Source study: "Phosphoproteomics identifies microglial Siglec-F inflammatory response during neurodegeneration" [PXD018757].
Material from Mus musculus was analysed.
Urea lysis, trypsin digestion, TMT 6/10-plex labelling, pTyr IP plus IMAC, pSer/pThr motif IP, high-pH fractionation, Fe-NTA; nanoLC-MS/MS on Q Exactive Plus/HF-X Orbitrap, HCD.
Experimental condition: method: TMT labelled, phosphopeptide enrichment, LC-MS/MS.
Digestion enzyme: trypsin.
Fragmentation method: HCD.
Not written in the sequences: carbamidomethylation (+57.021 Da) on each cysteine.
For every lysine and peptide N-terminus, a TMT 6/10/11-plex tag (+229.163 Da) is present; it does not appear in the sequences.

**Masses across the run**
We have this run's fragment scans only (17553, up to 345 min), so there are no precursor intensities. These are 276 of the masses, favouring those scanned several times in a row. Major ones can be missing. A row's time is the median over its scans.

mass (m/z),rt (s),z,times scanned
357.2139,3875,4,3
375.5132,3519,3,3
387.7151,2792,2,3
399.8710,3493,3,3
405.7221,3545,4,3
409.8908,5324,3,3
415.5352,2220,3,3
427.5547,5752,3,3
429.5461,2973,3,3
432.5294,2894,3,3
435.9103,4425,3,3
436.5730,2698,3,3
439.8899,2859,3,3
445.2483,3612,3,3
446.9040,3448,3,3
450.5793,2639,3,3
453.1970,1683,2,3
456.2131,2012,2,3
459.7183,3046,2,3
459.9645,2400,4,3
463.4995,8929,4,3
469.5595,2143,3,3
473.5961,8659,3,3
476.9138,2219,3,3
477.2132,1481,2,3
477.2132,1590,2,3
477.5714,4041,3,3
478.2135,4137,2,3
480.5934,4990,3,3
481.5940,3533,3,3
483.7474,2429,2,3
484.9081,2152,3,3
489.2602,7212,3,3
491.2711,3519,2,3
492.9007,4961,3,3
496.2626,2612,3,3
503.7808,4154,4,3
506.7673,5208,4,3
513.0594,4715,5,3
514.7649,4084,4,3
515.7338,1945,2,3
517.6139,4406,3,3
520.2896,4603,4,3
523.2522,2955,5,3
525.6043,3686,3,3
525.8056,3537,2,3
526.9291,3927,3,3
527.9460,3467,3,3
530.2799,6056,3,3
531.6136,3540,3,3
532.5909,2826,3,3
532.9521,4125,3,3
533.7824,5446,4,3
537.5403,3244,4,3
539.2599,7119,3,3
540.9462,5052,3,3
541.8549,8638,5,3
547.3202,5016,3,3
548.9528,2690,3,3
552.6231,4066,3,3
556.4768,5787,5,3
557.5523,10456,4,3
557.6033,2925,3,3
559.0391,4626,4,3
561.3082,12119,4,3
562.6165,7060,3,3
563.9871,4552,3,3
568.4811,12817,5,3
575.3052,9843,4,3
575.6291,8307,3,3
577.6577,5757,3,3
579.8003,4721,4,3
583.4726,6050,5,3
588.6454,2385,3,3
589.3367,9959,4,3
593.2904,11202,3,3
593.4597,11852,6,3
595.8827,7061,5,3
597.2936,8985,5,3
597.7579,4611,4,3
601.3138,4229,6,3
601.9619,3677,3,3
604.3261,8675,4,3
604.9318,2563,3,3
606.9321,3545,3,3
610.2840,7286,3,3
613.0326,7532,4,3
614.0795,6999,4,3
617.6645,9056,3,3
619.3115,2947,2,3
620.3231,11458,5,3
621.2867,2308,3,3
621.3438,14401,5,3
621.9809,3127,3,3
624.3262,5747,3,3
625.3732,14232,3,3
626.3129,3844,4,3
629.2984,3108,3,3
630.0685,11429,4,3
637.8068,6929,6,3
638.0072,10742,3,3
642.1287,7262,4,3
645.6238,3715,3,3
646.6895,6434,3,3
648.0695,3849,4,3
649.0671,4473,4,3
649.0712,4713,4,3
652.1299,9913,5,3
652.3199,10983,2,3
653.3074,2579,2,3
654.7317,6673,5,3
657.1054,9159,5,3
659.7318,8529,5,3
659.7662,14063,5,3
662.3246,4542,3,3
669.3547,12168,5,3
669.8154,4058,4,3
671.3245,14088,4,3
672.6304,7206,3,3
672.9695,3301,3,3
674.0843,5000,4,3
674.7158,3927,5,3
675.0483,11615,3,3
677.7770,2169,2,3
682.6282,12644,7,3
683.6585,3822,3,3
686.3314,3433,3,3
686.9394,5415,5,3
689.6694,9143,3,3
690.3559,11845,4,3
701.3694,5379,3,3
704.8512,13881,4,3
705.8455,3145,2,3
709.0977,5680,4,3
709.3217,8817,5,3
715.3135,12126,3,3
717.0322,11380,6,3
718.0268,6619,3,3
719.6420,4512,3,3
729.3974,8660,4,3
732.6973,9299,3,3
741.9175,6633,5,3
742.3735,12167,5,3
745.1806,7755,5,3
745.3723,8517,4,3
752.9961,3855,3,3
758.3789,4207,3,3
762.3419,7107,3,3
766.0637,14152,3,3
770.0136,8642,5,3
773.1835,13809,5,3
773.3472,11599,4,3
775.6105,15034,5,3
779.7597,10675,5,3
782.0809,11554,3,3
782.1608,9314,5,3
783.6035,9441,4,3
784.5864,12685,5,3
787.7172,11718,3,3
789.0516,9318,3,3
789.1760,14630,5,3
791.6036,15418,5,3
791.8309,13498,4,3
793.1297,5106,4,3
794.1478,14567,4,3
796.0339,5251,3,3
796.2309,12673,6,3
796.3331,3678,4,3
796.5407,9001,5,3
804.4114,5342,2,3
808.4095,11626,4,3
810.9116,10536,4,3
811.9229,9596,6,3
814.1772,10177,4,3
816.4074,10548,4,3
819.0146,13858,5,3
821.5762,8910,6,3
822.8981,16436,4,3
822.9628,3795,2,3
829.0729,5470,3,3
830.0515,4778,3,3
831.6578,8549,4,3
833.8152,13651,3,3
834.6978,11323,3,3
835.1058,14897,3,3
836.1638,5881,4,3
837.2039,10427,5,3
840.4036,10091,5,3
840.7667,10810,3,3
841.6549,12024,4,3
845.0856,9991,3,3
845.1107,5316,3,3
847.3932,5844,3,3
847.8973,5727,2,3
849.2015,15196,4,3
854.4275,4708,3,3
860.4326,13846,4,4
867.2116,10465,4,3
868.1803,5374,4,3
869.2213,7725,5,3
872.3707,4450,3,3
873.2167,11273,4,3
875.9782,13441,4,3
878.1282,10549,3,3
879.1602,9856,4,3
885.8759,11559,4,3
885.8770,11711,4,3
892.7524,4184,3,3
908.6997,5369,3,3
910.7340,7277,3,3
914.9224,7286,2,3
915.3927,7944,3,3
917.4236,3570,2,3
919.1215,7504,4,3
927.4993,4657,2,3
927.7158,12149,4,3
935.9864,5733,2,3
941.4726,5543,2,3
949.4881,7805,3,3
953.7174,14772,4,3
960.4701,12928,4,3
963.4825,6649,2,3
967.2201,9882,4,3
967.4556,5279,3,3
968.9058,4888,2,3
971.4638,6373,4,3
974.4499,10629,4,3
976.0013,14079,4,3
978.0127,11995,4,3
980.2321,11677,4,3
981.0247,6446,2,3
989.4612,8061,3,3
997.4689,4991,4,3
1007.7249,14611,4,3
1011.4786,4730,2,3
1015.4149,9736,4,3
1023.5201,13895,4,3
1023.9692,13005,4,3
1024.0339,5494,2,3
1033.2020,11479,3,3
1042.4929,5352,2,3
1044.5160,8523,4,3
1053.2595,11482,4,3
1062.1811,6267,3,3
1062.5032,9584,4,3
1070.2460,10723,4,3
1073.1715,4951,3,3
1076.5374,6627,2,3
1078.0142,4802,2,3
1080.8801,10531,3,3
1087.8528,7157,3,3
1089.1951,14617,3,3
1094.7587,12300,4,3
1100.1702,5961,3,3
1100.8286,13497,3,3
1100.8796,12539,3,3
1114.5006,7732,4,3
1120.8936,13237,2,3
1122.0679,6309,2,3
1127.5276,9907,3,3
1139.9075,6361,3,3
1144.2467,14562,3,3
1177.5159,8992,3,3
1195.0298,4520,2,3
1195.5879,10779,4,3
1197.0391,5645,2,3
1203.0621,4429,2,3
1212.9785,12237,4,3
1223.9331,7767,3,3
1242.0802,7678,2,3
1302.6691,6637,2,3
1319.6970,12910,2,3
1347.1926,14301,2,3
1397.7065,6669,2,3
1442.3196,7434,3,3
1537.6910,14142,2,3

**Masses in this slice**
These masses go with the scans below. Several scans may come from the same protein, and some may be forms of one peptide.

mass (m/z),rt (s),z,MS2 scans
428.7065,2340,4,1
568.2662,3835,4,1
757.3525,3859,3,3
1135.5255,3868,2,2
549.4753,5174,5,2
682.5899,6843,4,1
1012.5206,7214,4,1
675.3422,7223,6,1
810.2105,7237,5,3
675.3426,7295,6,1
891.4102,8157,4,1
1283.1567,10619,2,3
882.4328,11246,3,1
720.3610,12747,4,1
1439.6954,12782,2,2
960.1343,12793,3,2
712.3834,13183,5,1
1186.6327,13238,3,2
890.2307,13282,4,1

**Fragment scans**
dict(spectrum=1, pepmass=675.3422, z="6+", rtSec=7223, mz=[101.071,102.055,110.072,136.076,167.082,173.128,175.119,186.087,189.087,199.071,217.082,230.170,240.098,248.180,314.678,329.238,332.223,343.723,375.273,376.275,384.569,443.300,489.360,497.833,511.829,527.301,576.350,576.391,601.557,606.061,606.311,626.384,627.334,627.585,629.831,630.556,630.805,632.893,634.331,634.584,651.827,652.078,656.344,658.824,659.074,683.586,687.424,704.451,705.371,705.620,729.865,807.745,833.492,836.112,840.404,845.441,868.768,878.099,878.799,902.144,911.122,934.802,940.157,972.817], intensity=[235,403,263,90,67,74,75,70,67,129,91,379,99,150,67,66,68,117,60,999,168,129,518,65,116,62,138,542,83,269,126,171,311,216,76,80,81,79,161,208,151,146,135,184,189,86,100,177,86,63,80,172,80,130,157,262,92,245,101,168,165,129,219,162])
Annotation:
m/z 376.275: y1 +K
m/z 489.360: y2 +L
m/z 576.391: y3 +S
m/z 704.451: y4 +Q
m/z 833.492: y5 +E
m/z 329.238: b1 +V
m/z 687.424: y4-NH3
m/z 343.723: y4-H2O++
m/z 527.301: b3-H3PO4
m/z 656.344: b4-H3PO4
m/z 101.071: immonium Q
m/z 102.055: immonium E
m/z 110.072: immonium H
m/z 230.170: cleaved tag
Proposed peptide: VES(+79.97)EES(+79.97)GDEEGKKHGGGGIVANLSEQSLK [moderate]; or VES(+79.97)EESGDEEGKKHGGGGIVANLS(+79.97)EQSLK [very low]
The doubt is over which residue is modified.
From: Protein phosphatase 1 regulatory subunit 7 (Ppp1r7, Q3UM45)

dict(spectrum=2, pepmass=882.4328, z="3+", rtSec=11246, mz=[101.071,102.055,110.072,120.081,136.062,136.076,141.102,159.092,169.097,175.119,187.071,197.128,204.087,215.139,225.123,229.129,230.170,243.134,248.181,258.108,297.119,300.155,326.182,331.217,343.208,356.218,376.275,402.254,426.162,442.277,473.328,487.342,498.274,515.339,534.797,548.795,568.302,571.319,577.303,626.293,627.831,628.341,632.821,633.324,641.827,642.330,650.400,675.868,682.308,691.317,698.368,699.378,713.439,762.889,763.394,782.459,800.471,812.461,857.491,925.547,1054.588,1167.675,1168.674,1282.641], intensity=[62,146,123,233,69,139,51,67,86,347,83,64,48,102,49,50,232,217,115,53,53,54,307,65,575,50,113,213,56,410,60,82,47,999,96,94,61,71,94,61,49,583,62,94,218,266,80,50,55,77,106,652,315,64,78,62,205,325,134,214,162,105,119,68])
Annotation:
m/z 175.119: y1 +R
m/z 343.208: y3 +PA
m/z 442.277: y4 +V
m/z 571.319: y5 +E
m/z 628.341: y6 +G
m/z 699.378: y7 +A
m/z 812.461: y8 +L
m/z 925.547: y9 +L
m/z 1054.588: y10 +E
m/z 1167.675: y11 +L
m/z 331.217: b1 +T
m/z 402.254: b2 +A
m/z 515.339: b3 +L
m/z 713.439: b5 +PT
m/z 800.471: b6 +S
m/z 857.491: b7 +G
m/z 229.129: y2-NH3
m/z 326.182: y3-NH3
m/z 782.459: b6-H2O
m/z 487.342: a3
m/z 141.102: int(PA-CO)
m/z 169.097: int(PA)
m/z 187.071: int(GE)
m/z 197.128: int(VP)
m/z 215.139: int(EL-CO)
m/z 225.123: int(EL-H2O)
m/z 243.134: int(EL)
m/z 258.108: int(AGE)
m/z 300.155: int(GEL)
m/z 356.218: int(LEL)
m/z 102.055: immonium E
m/z 230.170: cleaved tag
m/z 1168.674: y11 M+1
Proposed peptide: TALPTSGS(+79.97)S(+79.97)TGELELLAGEVPAR [low]; or TALPTSGSS(+79.97)T(+79.97)GELELLAGEVPAR [very low]; or TALPTSGS(+79.97)ST(+79.97)GELELLAGEVPAR [very low]
The doubt is over which residue is modified.
From: Epsin-1 (Epn1, Q80VP1)

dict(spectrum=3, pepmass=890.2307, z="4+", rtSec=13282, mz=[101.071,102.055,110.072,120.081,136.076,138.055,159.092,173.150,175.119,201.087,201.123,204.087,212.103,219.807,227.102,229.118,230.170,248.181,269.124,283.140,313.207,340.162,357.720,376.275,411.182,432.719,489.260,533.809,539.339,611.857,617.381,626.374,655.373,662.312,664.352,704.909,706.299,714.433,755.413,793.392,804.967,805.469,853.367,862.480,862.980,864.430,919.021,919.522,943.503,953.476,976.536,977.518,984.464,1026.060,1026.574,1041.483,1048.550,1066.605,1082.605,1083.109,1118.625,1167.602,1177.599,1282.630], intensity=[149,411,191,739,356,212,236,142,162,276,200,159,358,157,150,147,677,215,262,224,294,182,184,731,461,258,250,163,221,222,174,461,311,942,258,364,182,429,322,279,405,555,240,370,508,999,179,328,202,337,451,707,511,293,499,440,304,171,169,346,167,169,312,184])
Annotation:
m/z 376.275: y1 +K
m/z 617.381: y4 +PGS
m/z 714.433: y5 +P
m/z 357.720: y5++
m/z 1066.605: y9
m/z 533.809: y9++
m/z 611.857: y10++ +R
m/z 655.373: y11++ +S
m/z 704.909: y12++ +V
m/z 804.967: y14++ +SL
m/z 862.480: y15++ +D
m/z 919.021: y16++ +L
m/z 976.536: y17++ +D
m/z 1026.060: y18++ +V
m/z 1082.605: y19++ +L
m/z 411.182: b1 +T(+79.97)
m/z 984.464: b6
m/z 1041.483: b7 +G
m/z 706.299: b4-H2O
m/z 853.367: b5-H2O
m/z 943.503: b7-H3PO4
m/z 269.124: int(GPN)
m/z 283.140: int(PNA)
m/z 340.162: int(GPNA)
m/z 102.055: immonium E
m/z 120.081: immonium F
m/z 230.170: cleaved tag
m/z 805.469: y14++ M+1
m/z 862.980: y15++ M+1
m/z 919.522: y16++ M+1
m/z 1083.109: y19++ M+1
Proposed peptide: T(+79.97)PESFLGPNAALVDLDSLVSRPGPTPPGSK [very high]
From: Epsin-1 (Epn1, Q80VP1)

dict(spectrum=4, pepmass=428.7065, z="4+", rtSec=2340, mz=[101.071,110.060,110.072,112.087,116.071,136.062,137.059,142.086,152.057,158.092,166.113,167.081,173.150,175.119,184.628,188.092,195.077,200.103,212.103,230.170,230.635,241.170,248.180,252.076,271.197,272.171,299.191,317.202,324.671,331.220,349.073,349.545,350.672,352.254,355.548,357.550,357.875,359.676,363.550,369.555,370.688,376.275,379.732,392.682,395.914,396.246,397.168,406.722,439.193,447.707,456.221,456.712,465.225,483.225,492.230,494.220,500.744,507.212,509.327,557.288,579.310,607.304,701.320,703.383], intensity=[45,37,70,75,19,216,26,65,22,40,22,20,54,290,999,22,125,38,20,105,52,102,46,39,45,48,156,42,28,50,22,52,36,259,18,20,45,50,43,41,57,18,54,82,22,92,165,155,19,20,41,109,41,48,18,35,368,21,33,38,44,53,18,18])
Annotation: none made
Proposed peptide: unknown

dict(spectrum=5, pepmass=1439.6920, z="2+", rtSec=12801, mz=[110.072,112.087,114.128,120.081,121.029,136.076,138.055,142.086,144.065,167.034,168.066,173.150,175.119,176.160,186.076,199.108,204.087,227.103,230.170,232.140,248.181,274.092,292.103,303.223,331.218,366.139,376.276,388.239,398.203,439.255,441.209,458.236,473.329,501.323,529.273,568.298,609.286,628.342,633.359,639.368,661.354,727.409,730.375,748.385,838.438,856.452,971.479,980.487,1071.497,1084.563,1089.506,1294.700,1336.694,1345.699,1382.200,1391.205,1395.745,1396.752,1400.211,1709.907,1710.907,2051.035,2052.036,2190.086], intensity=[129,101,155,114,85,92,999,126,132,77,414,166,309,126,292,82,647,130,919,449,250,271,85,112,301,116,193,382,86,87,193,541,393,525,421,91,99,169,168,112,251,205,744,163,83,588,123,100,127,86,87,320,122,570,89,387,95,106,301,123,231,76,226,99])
Annotation:
m/z 175.119: y1 +R
m/z 232.140: y2 +G
m/z 458.236: y4 +PE
m/z 529.273: y5 +A
m/z 628.342: y6 +V
m/z 727.409: y7 +V
m/z 856.452: y8 +E
m/z 971.479: y9 +D
m/z 1084.563: y10 +L
m/z 1294.700: y12 +PL
m/z 1395.745: y13 +T
m/z 1709.907: y16 +NSL
m/z 2051.035: y19 +PED
m/z 331.218: b1 +T
m/z 388.239: b2 +G
m/z 501.323: b3 +L
m/z 661.354: b4 +C
m/z 441.209: y4-NH3
m/z 838.438: y8-H2O
m/z 730.375: b5-H3PO4
m/z 1071.497: b8-H3PO4
m/z 303.223: a1
m/z 473.329: a3
m/z 633.359: a4
m/z 199.108: int(TP)
m/z 227.103: int(PE)
m/z 439.255: int(PLLD)
m/z 568.298: int(PLLDE)
m/z 112.087: immonium R-NH3
m/z 230.170: cleaved tag
m/z 1396.752: y13 M+1
m/z 1710.907: y16 M+1
Proposed peptide: TGLCS(+79.97)PEDNSLTPLLDEVVAPEGR [high]; or TGLCSPEDNS(+79.97)LTPLLDEVVAPEGR [very low]
The doubt is over which residue is modified.
From: Protein FAM171A2 (Fam171a2, A2A699)

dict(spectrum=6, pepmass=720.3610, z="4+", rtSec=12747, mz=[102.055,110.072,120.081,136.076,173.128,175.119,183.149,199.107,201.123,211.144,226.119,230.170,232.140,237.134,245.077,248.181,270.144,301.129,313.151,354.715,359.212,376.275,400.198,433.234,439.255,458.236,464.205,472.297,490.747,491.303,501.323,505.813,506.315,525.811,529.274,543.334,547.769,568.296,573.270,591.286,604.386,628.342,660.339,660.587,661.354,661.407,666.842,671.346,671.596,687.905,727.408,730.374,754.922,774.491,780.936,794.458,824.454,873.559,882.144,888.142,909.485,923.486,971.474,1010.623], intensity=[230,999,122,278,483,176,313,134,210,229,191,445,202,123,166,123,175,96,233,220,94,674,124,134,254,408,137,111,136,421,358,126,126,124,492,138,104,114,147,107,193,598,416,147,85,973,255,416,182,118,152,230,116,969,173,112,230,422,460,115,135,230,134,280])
Same neutral mass as scan 5, at another charge. Recurring here: scan 5's b4, y1, y2, y4, y5, y6, y7 and y9.
Annotation:
m/z 175.119: y1 +R
m/z 232.140: y2 +G
m/z 458.236: y4 +PE
m/z 529.274: y5 +A
m/z 628.342: y6 +V
m/z 727.408: y7 +V
m/z 971.474: y9 +DE
m/z 754.922: y14++
m/z 501.323: b3 +TGL
m/z 661.354: b4 +C
m/z 730.374: b5-H3PO4
m/z 102.055: immonium E
m/z 230.170: cleaved tag
Proposed peptide: TGLCS(+79.97)PEDNSLTPLLDEVVAPEGR [high]
From: Protein FAM171A2 (Fam171a2, A2A699)

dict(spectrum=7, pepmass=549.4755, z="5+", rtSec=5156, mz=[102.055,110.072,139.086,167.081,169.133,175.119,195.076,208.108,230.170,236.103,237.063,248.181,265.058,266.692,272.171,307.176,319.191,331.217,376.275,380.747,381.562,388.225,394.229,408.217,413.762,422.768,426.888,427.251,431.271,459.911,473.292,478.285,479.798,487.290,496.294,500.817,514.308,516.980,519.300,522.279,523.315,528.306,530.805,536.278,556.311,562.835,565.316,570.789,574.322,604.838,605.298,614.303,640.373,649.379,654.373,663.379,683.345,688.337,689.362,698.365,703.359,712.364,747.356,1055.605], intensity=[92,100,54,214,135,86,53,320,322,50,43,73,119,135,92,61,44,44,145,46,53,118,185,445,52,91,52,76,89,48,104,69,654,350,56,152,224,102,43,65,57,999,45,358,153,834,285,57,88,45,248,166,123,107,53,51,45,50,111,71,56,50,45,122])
Annotation: none made
Proposed peptide: no reliable match

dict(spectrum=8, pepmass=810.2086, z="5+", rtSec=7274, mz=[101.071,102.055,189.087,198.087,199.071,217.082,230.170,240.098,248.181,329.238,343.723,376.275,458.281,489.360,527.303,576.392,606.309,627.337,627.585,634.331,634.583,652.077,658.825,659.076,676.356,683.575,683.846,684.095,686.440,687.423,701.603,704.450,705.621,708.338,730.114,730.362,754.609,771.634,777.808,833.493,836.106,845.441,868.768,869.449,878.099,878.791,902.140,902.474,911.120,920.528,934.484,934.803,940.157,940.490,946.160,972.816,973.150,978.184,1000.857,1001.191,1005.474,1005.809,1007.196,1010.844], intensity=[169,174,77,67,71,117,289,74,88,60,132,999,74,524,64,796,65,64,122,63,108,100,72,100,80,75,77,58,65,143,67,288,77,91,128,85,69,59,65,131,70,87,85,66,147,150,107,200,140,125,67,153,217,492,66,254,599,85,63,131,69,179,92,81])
Annotation:
m/z 376.275: y1 +K
m/z 489.360: y2 +L
m/z 576.392: y3 +S
m/z 704.450: y4 +Q
m/z 833.493: y5 +E
m/z 920.528: y6 +S
m/z 329.238: b1 +V
m/z 458.281: b2 +E
m/z 1005.474: b22+++
m/z 686.440: y4-H2O
m/z 687.423: y4-NH3
m/z 343.723: y4-H2O++
m/z 527.303: b3-H3PO4
m/z 101.071: immonium Q
m/z 102.055: immonium E
m/z 230.170: cleaved tag
m/z 1005.809: b22+++ M+1
Proposed peptide: VES(+79.97)EES(+79.97)GDEEGKKHGGGGIVANLSEQSLK [high]
From: Protein phosphatase 1 regulatory subunit 7 (Ppp1r7, Q3UM45)

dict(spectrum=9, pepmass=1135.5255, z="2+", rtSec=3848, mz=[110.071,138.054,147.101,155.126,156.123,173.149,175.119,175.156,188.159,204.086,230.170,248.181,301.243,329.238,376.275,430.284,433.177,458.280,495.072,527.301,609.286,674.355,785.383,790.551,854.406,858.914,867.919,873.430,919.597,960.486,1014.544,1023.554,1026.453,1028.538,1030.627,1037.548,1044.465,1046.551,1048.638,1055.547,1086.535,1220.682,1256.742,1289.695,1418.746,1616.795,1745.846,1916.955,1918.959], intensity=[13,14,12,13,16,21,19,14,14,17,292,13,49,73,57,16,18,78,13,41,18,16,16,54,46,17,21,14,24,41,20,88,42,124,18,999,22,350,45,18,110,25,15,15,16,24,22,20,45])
Relative to scan 8, the neutral mass is about 1776.97 Da lighter. The peaks in common include that scan's b1, b2 and y1.
Annotation:
m/z 376.275: y1 +K
m/z 790.551: y3 +GK
m/z 919.597: y4 +E
m/z 1048.638: y5 +E
m/z 1220.682: y7 +GD
m/z 329.238: b1 +V
m/z 458.280: b2 +E
m/z 1030.627: y5-H2O
m/z 1418.746: y9-H3PO4
m/z 527.301: b3-H3PO4
m/z 785.383: b5-H3PO4
m/z 301.243: a1
m/z 430.284: a2
m/z 1086.535: p-H3PO4++
m/z 230.170: cleaved tag
Proposed peptide: VES(+79.97)EES(+79.97)GDEEGKK [very high]
From: Protein phosphatase 1 regulatory subunit 7 (Ppp1r7, Q3UM45)

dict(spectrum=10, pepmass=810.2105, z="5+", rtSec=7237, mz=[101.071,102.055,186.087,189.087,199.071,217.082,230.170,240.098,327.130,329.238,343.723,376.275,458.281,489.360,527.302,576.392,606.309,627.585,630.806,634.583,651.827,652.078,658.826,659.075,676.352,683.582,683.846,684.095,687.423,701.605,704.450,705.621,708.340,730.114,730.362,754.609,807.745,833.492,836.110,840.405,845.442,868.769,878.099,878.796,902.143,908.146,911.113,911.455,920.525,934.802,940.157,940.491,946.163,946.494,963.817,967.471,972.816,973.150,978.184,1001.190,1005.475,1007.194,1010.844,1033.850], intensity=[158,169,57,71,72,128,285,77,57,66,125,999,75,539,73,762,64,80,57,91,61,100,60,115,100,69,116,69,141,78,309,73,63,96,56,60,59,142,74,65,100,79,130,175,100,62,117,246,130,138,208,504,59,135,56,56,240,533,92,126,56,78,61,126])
The same precursor as scan 8. The peaks in common include that scan's b2, b22+++, y1, y2, y3, y4, y5 and y6.
Annotation:
m/z 376.275: y1 +K
m/z 489.360: y2 +L
m/z 576.392: y3 +S
m/z 704.450: y4 +Q
m/z 833.492: y5 +E
m/z 920.525: y6 +S
m/z 329.238: b1 +V
m/z 458.281: b2 +E
m/z 1005.475: b22+++
m/z 687.423: y4-NH3
m/z 343.723: y4-H2O++
m/z 527.302: b3-H3PO4
m/z 101.071: immonium Q
m/z 102.055: immonium E
m/z 230.170: cleaved tag
Proposed peptide: VES(+79.97)EES(+79.97)GDEEGKKHGGGGIVANLSEQSLK [high]
From: Protein phosphatase 1 regulatory subunit 7 (Ppp1r7, Q3UM45)

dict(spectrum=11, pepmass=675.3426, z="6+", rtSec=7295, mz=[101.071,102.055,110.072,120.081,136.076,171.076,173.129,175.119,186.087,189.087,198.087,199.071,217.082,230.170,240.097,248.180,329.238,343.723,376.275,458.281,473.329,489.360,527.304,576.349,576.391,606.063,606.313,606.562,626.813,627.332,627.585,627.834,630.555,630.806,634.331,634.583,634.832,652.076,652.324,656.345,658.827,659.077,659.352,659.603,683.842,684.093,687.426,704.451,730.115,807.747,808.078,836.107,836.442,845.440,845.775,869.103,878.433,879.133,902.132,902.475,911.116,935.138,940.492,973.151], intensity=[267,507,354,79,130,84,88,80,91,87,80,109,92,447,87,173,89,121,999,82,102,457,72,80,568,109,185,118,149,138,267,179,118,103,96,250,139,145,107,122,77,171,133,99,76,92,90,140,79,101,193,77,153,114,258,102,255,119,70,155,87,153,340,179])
The same neutral mass as scan 10, in a different charge state. The peaks in common include scan 10's b1, b2, y1, y2, y3 and y4.
Annotation:
m/z 376.275: y1 +K
m/z 489.360: y2 +L
m/z 576.391: y3 +S
m/z 704.451: y4 +Q
m/z 329.238: b1 +V
m/z 458.281: b2 +E
m/z 687.426: y4-NH3
m/z 343.723: y4-H2O++
m/z 527.304: b3-H3PO4
m/z 656.345: b4-H3PO4
m/z 101.071: immonium Q
m/z 102.055: immonium E
m/z 110.072: immonium H
m/z 230.170: cleaved tag
Proposed peptide: VES(+79.97)EES(+79.97)GDEEGKKHGGGGIVANLSEQSLK [moderate]; or VES(+79.97)EESGDEEGKKHGGGGIVANLS(+79.97)EQSLK [very low]
The doubt is over which residue is modified.
From: Protein phosphatase 1 regulatory subunit 7 (Ppp1r7, Q3UM45)

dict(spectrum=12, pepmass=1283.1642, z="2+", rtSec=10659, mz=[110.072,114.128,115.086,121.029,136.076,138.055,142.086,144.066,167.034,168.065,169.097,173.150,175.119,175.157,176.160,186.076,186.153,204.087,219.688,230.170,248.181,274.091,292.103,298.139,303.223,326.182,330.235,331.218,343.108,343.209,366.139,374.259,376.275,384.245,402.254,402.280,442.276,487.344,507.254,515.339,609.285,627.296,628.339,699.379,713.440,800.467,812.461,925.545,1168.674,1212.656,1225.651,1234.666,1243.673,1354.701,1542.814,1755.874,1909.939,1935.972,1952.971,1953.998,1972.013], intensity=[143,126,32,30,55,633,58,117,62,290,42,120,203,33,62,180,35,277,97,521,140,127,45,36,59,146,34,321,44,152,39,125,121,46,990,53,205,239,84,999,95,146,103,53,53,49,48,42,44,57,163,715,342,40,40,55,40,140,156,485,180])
Annotation:
m/z 175.119: y1 +R
m/z 343.209: y3 +PA
m/z 442.276: y4 +V
m/z 628.339: y6 +GE
m/z 699.379: y7 +A
m/z 812.461: y8 +L
m/z 925.545: y9 +L
m/z 331.218: b1 +T
m/z 402.254: b2 +A
m/z 515.339: b3 +L
m/z 713.440: b5 +PT
m/z 800.467: b6 +S
m/z 326.182: y3-NH3
m/z 384.245: b2-H2O
m/z 303.223: a1
m/z 374.259: a2
m/z 487.344: a3
m/z 230.170: cleaved tag
Proposed peptide: TALPTSGS(+79.97)STGELELLAGEVPAR [low]; or TALPTSGSS(+79.97)TGELELLAGEVPAR [very low]; or TALPTSGSST(+79.97)GELELLAGEVPAR [very low]; or TALPTS(+79.97)GSSTGELELLAGEVPAR [very low]
The doubt is over which residue is modified.
From: Epsin-1 (Epn1, Q80VP1)

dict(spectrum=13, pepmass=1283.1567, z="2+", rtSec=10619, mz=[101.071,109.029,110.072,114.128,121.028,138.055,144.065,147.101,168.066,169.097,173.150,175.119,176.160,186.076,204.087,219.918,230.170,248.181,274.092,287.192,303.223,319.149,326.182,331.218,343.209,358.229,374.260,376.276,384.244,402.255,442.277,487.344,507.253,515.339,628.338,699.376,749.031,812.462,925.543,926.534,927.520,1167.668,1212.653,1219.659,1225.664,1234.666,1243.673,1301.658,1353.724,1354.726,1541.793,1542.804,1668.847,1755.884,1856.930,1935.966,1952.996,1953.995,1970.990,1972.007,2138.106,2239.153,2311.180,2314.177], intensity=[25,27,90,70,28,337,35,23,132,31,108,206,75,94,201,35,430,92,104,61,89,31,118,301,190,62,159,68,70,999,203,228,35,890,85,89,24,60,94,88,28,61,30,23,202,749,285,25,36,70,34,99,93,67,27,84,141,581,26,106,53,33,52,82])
Annotation:
m/z 175.119: y1 +R
m/z 343.209: y3 +PA
m/z 442.277: y4 +V
m/z 628.338: y6 +GE
m/z 699.376: y7 +A
m/z 812.462: y8 +L
m/z 925.543: y9 +L
m/z 1167.668: y11 +LE
m/z 1353.724: y13 +GE
m/z 331.218: b1 +T
m/z 402.255: b2 +A
m/z 515.339: b3 +L
m/z 326.182: y3-NH3
m/z 1668.847: y17-NH3
m/z 1755.884: y18-NH3
m/z 1952.996: y20-H3PO4
m/z 384.244: b2-H2O
m/z 1542.804: b14-H3PO4
m/z 303.223: a1
m/z 374.260: a2
m/z 487.344: a3
m/z 169.097: int(PA)
m/z 230.170: cleaved tag
Proposed peptide: TALPT(+79.97)SGSSTGELELLAGEVPAR [low]; or TALPTS(+79.97)GSSTGELELLAGEVPAR [very low]; or TALPTSGS(+79.97)STGELELLAGEVPAR [very low]
The doubt is over which residue is modified.
From: Epsin-1 (Epn1, Q80VP1)

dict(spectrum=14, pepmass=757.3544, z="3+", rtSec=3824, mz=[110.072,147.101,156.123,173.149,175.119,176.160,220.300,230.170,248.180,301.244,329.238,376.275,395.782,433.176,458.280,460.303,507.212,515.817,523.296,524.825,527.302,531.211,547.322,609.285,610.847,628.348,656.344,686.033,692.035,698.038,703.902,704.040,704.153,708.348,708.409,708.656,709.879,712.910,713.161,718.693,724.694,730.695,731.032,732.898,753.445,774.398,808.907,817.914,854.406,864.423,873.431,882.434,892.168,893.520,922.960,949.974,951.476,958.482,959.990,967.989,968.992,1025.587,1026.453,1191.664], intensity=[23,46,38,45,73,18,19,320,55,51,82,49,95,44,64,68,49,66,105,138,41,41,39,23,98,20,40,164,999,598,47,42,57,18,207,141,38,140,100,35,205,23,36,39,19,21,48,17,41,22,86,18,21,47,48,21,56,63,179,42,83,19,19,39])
The same neutral mass as scan 9, at another charge and at about the same time. Shared peaks include scan 9's b1, b2 and y1.
Annotation:
m/z 376.275: y1 +K
m/z 395.782: y3++ +GK
m/z 460.303: y4++ +E
m/z 524.825: y5++ +E
m/z 610.847: y7++ +GD
m/z 329.238: b1 +V
m/z 458.280: b2 +E
m/z 515.817: y5-H2O++
m/z 709.879: y9-H3PO4++
m/z 774.398: y10-H3PO4++
m/z 527.302: b3-H3PO4
m/z 656.344: b4-H3PO4
m/z 301.244: a1
m/z 724.694: p-H3PO4+++
m/z 230.170: cleaved tag
Proposed peptide: VES(+79.97)EES(+79.97)GDEEGKK [very high]
From: Protein phosphatase 1 regulatory subunit 7 (Ppp1r7, Q3UM45)

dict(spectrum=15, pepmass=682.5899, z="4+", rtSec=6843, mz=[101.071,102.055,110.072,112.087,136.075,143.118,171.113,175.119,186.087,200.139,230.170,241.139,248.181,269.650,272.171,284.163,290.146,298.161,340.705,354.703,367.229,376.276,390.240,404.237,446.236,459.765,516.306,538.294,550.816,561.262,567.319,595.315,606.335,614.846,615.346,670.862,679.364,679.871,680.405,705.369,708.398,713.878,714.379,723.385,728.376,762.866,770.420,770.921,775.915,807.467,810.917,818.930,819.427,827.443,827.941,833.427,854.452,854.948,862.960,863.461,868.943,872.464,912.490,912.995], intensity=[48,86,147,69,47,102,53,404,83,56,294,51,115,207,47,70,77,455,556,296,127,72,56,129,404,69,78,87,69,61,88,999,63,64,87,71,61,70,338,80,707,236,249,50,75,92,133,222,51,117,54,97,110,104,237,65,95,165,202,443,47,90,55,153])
Annotation:
m/z 175.119: y1 +R
m/z 290.146: y2 +D
m/z 446.236: y4 +GV
m/z 561.262: y5 +D
m/z 459.765: y6++ +K
m/z 516.306: y7++ +L
m/z 367.229: b1 +H
m/z 241.139: b3++ +GG
m/z 538.294: b4 +G
m/z 269.650: b4++
m/z 595.315: b5 +G
m/z 298.161: b5++
m/z 708.398: b6 +I
m/z 354.703: b6++
m/z 807.467: b7 +V
m/z 404.237: b7++
m/z 550.816: y8-H3PO4++
m/z 614.846: y9-H3PO4++
m/z 679.364: y10-H3PO4++
m/z 762.866: y11-H3PO4++
m/z 567.319: a5
m/z 680.405: a6
m/z 143.118: int(GI-CO)
m/z 171.113: int(GI)
m/z 186.087: int(AN)
m/z 101.071: immonium Q
m/z 102.055: immonium E
m/z 110.072: immonium H
m/z 112.087: immonium R-NH3
m/z 230.170: cleaved tag
m/z 615.346: y9-H3PO4++ M+1
m/z 679.871: y10-H3PO4++ M+1
Proposed peptide: HGGGGIVANLS(+79.97)EQS(+79.97)LKDGVDR [very high]
From: Protein phosphatase 1 regulatory subunit 7 (Ppp1r7, Q3UM45)

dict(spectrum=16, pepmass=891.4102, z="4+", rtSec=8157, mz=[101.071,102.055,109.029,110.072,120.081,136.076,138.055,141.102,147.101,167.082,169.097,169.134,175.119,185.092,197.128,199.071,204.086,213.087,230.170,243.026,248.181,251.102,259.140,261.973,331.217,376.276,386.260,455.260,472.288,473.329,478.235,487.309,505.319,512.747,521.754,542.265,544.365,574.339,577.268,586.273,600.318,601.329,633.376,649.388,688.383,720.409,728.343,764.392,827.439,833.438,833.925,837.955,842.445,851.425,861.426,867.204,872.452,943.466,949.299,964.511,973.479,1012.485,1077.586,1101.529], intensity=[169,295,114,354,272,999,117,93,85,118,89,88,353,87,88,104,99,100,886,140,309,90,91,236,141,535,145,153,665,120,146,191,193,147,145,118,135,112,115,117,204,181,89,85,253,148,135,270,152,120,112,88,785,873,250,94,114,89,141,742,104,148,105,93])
Annotation:
m/z 175.119: y1 +R
m/z 472.288: y4 +PVT
m/z 601.329: y5 +E
m/z 764.392: y6 +Y
m/z 851.425: y7 +S
m/z 964.511: y8 +L
m/z 1077.586: y9 +I
m/z 386.260: b2 +GV
m/z 487.309: b3 +T
m/z 574.339: b4 +S
m/z 688.383: b5 +N
m/z 259.140: y2-NH3
m/z 455.260: y4-NH3
m/z 973.479: b8-H3PO4
m/z 101.071: immonium Q
m/z 102.055: immonium E
m/z 136.076: immonium Y
m/z 230.170: cleaved tag
Proposed peptide: GVTSNTS(+79.97)DS(+79.97)ESSSKGQEDAILSYEPVTR [very low]; or GVTSNT(+79.97)SDS(+79.97)ESSSKGQEDAILSYEPVTR [very low]; or GVTSNTS(+79.97)DSESSS(+79.97)KGQEDAILSYEPVTR [very low]; or GVTSNT(+79.97)SDSESSS(+79.97)KGQEDAILSYEPVTR [very low]
The doubt is over which residue is modified.
From: Disks large homolog 3 (Dlg3, P70175), if the peptide is right

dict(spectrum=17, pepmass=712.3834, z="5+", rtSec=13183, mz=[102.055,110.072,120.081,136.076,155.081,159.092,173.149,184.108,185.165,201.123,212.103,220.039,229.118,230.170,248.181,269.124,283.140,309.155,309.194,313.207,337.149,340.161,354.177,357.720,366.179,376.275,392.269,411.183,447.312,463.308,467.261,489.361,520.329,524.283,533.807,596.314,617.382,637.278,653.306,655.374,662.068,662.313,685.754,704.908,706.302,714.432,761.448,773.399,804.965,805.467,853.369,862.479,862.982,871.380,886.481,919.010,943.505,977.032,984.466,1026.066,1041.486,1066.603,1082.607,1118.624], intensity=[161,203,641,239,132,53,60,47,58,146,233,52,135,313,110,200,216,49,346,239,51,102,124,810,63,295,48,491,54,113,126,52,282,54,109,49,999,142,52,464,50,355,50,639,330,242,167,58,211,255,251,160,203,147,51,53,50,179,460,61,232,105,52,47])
Same neutral mass as scan 3, at another charge, but 2 min earlier. The peaks in common include that scan's y9, y9++, y11++, y12++, y14++, y15++, y18++ and y19++.
Annotation:
m/z 376.275: y1 +K
m/z 463.308: y2 +S
m/z 520.329: y3 +G
m/z 617.382: y4 +P
m/z 309.194: y4++
m/z 714.432: y5 +P
m/z 357.720: y5++
m/z 1066.603: y9
m/z 533.807: y9++
m/z 655.374: y11++ +SR
m/z 704.908: y12++ +V
m/z 761.448: y13++ +L
m/z 804.965: y14++ +S
m/z 862.479: y15++ +D
m/z 1026.066: y18++ +VDL
m/z 1082.607: y19++ +L
m/z 411.183: b1 +T(+79.97)
m/z 637.278: b3 +PE
m/z 871.380: b5 +SF
m/z 984.466: b6 +L
m/z 1041.486: b7 +G
m/z 706.302: b4-H2O
m/z 773.399: b5-H3PO4
m/z 853.369: b5-H2O
m/z 886.481: b6-H3PO4
m/z 943.505: b7-H3PO4
m/z 155.081: int(GP)
m/z 184.108: int(PN-CO)
m/z 201.123: int(SL)
m/z 212.103: int(PN)
m/z 229.118: int(DL)
m/z 269.124: int(GPN)
m/z 283.140: int(PNA)
m/z 340.161: int(GPNA)
m/z 354.177: int(PNAA)
m/z 467.261: int(PNAAL)
m/z 102.055: immonium E
m/z 120.081: immonium F
m/z 230.170: cleaved tag
m/z 805.467: y14++ M+1
m/z 862.982: y15++ M+1
Proposed peptide: T(+79.97)PESFLGPNAALVDLDSLVSRPGPTPPGSK [very high]
From: Epsin-1 (Epn1, Q80VP1)

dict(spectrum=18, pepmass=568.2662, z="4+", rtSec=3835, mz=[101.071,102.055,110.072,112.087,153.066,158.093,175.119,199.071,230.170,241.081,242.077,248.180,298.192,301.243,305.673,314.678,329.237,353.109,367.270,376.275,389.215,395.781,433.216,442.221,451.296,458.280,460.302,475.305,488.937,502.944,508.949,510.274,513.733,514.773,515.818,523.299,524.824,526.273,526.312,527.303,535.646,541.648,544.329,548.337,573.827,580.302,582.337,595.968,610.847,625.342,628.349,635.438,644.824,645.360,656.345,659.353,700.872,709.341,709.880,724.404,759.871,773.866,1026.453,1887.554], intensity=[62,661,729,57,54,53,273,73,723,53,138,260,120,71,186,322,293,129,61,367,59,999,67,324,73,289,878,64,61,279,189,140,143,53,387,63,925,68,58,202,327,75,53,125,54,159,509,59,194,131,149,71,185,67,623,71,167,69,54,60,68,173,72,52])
Same neutral mass as scan 9, at another charge and at about the same time. Shared peaks include scan 9's b1, b2 and y1.
Annotation:
m/z 376.275: y1 +K
m/z 367.270: y2++ +K
m/z 395.781: y3++ +G
m/z 460.302: y4++ +E
m/z 524.824: y5++ +E
m/z 582.337: y6++ +D
m/z 610.847: y7++ +G
m/z 329.237: b1 +V
m/z 458.280: b2 +E
m/z 451.296: y4-H2O++
m/z 515.818: y5-H2O++
m/z 573.827: y6-NH3++
m/z 645.360: y8-H3PO4++
m/z 709.880: y9-H3PO4++
m/z 527.303: b3-H3PO4
m/z 656.345: b4-H3PO4
m/z 301.243: a1
m/z 544.329: int(EGK)
m/z 102.055: immonium E
m/z 230.170: cleaved tag
Proposed peptide: VES(+79.97)EES(+79.97)GDEEGKK [very high]
From: Protein phosphatase 1 regulatory subunit 7 (Ppp1r7, Q3UM45)

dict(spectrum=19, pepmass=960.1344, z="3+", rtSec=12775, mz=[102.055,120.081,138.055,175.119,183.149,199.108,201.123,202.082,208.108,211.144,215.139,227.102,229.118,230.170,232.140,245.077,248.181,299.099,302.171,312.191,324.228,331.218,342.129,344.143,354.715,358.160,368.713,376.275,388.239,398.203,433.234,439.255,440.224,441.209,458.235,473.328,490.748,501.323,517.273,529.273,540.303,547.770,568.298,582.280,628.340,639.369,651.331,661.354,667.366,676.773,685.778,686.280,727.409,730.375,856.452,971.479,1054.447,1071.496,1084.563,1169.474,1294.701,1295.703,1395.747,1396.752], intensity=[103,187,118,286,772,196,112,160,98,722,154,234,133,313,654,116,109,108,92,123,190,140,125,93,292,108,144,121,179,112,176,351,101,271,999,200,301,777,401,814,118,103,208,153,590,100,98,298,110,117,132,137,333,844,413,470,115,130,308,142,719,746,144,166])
The same neutral mass as scan 5, in a different charge state and at about the same time. The peaks in common include scan 5's y5, y6, y7, y8, y9, y10, y12 and y13.
Annotation:
m/z 175.119: y1 +R
m/z 232.140: y2 +G
m/z 458.235: y4 +PE
m/z 529.273: y5 +A
m/z 628.340: y6 +V
m/z 727.409: y7 +V
m/z 856.452: y8 +E
m/z 971.479: y9 +D
m/z 1084.563: y10 +L
m/z 1294.701: y12 +PL
m/z 1395.747: y13 +T
m/z 331.218: b1 +T
m/z 388.239: b2 +G
m/z 501.323: b3 +L
m/z 661.354: b4 +C
m/z 1054.447: b7 +S(+79.97)PE
m/z 1169.474: b8 +D
m/z 440.224: y4-H2O
m/z 441.209: y4-NH3
m/z 730.375: b5-H3PO4
m/z 1071.496: b8-H3PO4
m/z 473.328: a3
m/z 183.149: int(PL-CO)
m/z 199.108: int(TP)
m/z 201.123: int(SL)
m/z 202.082: int(NS)
m/z 211.144: int(PL)
m/z 215.139: int(LT)
m/z 227.102: int(PE)
m/z 229.118: int(LD)
m/z 245.077: int(ED)
m/z 302.171: int(SLT)
m/z 312.191: int(LTP)
m/z 324.228: int(PLL)
m/z 342.129: int(PED)
m/z 344.143: int(DEV)
m/z 358.160: int(LDE)
m/z 439.255: int(PLLD)
m/z 568.298: int(PLLDE)
m/z 667.366: int(PLLDEV)
m/z 102.055: immonium E
m/z 230.170: cleaved tag
m/z 1295.703: y12 M+1
m/z 1396.752: y13 M+1
Proposed peptide: TGLCS(+79.97)PEDNSLTPLLDEVVAPEGR [very high]
From: Protein FAM171A2 (Fam171a2, A2A699)

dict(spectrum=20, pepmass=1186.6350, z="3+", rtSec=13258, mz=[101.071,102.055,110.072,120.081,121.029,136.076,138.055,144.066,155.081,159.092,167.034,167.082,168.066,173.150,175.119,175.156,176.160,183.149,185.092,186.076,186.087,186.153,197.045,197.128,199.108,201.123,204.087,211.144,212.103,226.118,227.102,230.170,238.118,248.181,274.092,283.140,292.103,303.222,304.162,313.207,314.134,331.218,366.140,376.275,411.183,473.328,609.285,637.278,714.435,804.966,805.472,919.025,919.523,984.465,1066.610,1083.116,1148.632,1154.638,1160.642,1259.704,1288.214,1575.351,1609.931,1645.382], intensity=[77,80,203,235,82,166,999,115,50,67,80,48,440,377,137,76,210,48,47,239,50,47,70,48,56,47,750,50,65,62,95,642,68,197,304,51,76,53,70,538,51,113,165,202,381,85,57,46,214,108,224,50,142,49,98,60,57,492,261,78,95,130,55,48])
The same neutral mass as scan 17, in a different charge state. Shared peaks include scan 17's b1, b3, b6, y1, y5, y9 and y14++.
Annotation:
m/z 376.275: y1 +K
m/z 714.435: y5
m/z 1066.610: y9
m/z 804.966: y14++
m/z 919.025: y16++ +LD
m/z 411.183: b1 +T(+79.97)
m/z 637.278: b3 +PE
m/z 984.465: b6 +SFL
m/z 609.285: a3
m/z 102.055: immonium E
m/z 120.081: immonium F
m/z 230.170: cleaved tag
Proposed peptide: T(+79.97)PESFLGPNAALVDLDSLVSRPGPTPPGSK [high]
From: Epsin-1 (Epn1, Q80VP1)

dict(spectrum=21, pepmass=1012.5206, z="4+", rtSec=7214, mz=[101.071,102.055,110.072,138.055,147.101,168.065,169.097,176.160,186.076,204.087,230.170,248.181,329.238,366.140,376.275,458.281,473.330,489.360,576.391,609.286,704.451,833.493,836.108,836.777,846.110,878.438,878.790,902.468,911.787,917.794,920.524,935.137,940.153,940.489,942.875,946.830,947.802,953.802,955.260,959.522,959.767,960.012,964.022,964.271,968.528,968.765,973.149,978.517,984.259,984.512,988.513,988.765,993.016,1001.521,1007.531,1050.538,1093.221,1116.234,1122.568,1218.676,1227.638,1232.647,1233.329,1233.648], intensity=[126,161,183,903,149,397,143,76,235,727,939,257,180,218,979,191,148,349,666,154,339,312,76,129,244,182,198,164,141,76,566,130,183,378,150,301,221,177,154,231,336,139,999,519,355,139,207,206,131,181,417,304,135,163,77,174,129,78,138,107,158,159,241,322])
Same neutral mass as scan 10, in a different charge state and at about the same time. Shared peaks include that scan's b1, b2, y1, y2, y3, y4, y5 and y6.
Annotation:
m/z 376.275: y1 +K
m/z 489.360: y2 +L
m/z 576.391: y3 +S
m/z 704.451: y4 +Q
m/z 833.493: y5 +E
m/z 920.524: y6 +S
m/z 329.238: b1 +V
m/z 458.281: b2 +E
m/z 101.071: immonium Q
m/z 102.055: immonium E
m/z 110.072: immonium H
m/z 230.170: cleaved tag
Proposed peptide: VES(+79.97)EES(+79.97)GDEEGKKHGGGGIVANLSEQSLK [high]
From: Protein phosphatase 1 regulatory subunit 7 (Ppp1r7, Q3UM45)

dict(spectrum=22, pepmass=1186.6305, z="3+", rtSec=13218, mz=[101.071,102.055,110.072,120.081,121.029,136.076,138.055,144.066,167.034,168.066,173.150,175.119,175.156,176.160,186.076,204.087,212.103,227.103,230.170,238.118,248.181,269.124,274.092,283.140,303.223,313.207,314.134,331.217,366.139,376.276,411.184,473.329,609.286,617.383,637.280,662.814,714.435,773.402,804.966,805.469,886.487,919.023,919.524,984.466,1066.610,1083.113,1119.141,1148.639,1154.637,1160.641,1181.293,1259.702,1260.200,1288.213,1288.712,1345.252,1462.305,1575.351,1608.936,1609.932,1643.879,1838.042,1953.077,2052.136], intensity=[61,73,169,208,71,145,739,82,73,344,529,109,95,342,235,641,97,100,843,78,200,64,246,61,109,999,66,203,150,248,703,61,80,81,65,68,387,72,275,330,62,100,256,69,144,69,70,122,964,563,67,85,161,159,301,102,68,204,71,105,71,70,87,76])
Same neutral mass as scan 17, at another charge. Recurring here: that scan's b1, b3, b6, y1, y4, y5, y9 and y14++.
Annotation:
m/z 376.276: y1 +K
m/z 617.383: y4 +PGS
m/z 714.435: y5 +P
m/z 1066.610: y9
m/z 1608.936: y14
m/z 804.966: y14++
m/z 919.023: y16++ +LD
m/z 411.184: b1 +T(+79.97)
m/z 637.280: b3 +PE
m/z 984.466: b6 +SFL
m/z 773.402: b5-H3PO4
m/z 886.487: b6-H3PO4
m/z 609.286: a3
m/z 102.055: immonium E
m/z 120.081: immonium F
m/z 230.170: cleaved tag
m/z 805.469: y14++ M+1
m/z 1609.932: y14 M+1
Proposed peptide: T(+79.97)PESFLGPNAALVDLDSLVSRPGPTPPGSK [high]
From: Epsin-1 (Epn1, Q80VP1)

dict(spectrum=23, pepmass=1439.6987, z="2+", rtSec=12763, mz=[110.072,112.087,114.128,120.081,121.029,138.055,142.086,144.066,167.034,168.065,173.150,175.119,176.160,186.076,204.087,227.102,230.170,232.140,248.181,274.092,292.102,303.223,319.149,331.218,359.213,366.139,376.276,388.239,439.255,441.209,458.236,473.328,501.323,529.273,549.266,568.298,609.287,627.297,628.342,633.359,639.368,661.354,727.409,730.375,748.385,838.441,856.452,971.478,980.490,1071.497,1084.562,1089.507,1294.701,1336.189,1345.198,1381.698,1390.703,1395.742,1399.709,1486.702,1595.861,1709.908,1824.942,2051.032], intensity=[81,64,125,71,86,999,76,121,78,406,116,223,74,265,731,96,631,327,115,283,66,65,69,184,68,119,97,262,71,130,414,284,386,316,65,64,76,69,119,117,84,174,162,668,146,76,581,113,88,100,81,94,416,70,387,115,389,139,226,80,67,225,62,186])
The same neutral mass as scan 19, at another charge and at about the same time. Shared peaks include scan 19's y5, y6, y7, y8, y9, y10, y12 and y13.
Annotation:
m/z 175.119: y1 +R
m/z 232.140: y2 +G
m/z 458.236: y4 +PE
m/z 529.273: y5 +A
m/z 628.342: y6 +V
m/z 727.409: y7 +V
m/z 856.452: y8 +E
m/z 971.478: y9 +D
m/z 1084.562: y10 +L
m/z 1294.701: y12 +PL
m/z 1395.742: y13 +T
m/z 1595.861: y15 +SL
m/z 1709.908: y16 +N
m/z 1824.942: y17 +D
m/z 2051.032: y19 +PE
m/z 331.218: b1 +T
m/z 388.239: b2 +G
m/z 501.323: b3 +L
m/z 661.354: b4 +C
m/z 441.209: y4-NH3
m/z 838.441: y8-H2O
m/z 730.375: b5-H3PO4
m/z 1071.497: b8-H3PO4
m/z 1486.702: b12-H3PO4
m/z 303.223: a1
m/z 473.328: a3
m/z 633.359: a4
m/z 1390.703: p-H3PO4++
m/z 227.102: int(PE)
m/z 439.255: int(PLLD)
m/z 568.298: int(PLLDE)
m/z 112.087: immonium R-NH3
m/z 230.170: cleaved tag
Proposed peptide: TGLCS(+79.97)PEDNSLTPLLDEVVAPEGR [very high]
From: Protein FAM171A2 (Fam171a2, A2A699)

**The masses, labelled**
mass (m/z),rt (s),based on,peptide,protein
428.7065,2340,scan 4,unknown,-
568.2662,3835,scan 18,VES(+79.97)EES(+79.97)GDEEGKK,Ppp1r7
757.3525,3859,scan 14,VES(+79.97)EES(+79.97)GDEEGKK,Ppp1r7
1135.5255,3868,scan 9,VES(+79.97)EES(+79.97)GDEEGKK,Ppp1r7
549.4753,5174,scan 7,unknown,-
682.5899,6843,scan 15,HGGGGIVANLS(+79.97)EQS(+79.97)LKDGVDR,Ppp1r7
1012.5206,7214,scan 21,VES(+79.97)EES(+79.97)GDEEGKKHGGGGIVANLSEQSLK,Ppp1r7
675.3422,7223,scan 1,VES(+79.97)EES(+79.97)GDEEGKKHGGGGIVANLSEQSLK (site uncertain),Ppp1r7
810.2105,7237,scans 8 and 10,VES(+79.97)EES(+79.97)GDEEGKKHGGGGIVANLSEQSLK,Ppp1r7
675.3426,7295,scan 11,VES(+79.97)EES(+79.97)GDEEGKKHGGGGIVANLSEQSLK (site uncertain),Ppp1r7
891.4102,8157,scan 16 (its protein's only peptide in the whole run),GVTSNTS(+79.97)DS(+79.97)ESSSKGQEDAILSYEPVTR (only a guess),"Dlg3, if the peptide is right (rests on one peptide)"
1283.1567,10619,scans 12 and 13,TALPT(+79.97)SGSSTGELELLAGEVPAR (site uncertain),Epn1
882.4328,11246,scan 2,TALPTSGS(+79.97)S(+79.97)TGELELLAGEVPAR (site uncertain),Epn1
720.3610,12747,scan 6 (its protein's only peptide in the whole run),TGLCS(+79.97)PEDNSLTPLLDEVVAPEGR,Fam171a2 (rests on one peptide)
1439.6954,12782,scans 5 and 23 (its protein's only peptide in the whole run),TGLCS(+79.97)PEDNSLTPLLDEVVAPEGR,Fam171a2 (rests on one peptide)
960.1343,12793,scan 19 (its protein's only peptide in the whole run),TGLCS(+79.97)PEDNSLTPLLDEVVAPEGR,Fam171a2 (rests on one peptide)
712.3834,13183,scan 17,T(+79.97)PESFLGPNAALVDLDSLVSRPGPTPPGSK,Epn1
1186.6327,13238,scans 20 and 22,T(+79.97)PESFLGPNAALVDLDSLVSRPGPTPPGSK,Epn1
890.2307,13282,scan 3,T(+79.97)PESFLGPNAALVDLDSLVSRPGPTPPGSK,Epn1

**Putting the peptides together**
- Scans 1, 8, 9, 10, 11, 14, 15, 18 and 21: 3 peptides of Protein phosphatase 1 regulatory subunit 7 (Ppp1r7, Q3UM45). These scans cover residues 22-55 of its 361 residues.
- Scans 2, 3, 12, 13, 17, 20 and 22: 2 peptides of Epsin-1 (Epn1, Q80VP1). These scans cover residues 411-433 and 469-498 of its 575 residues.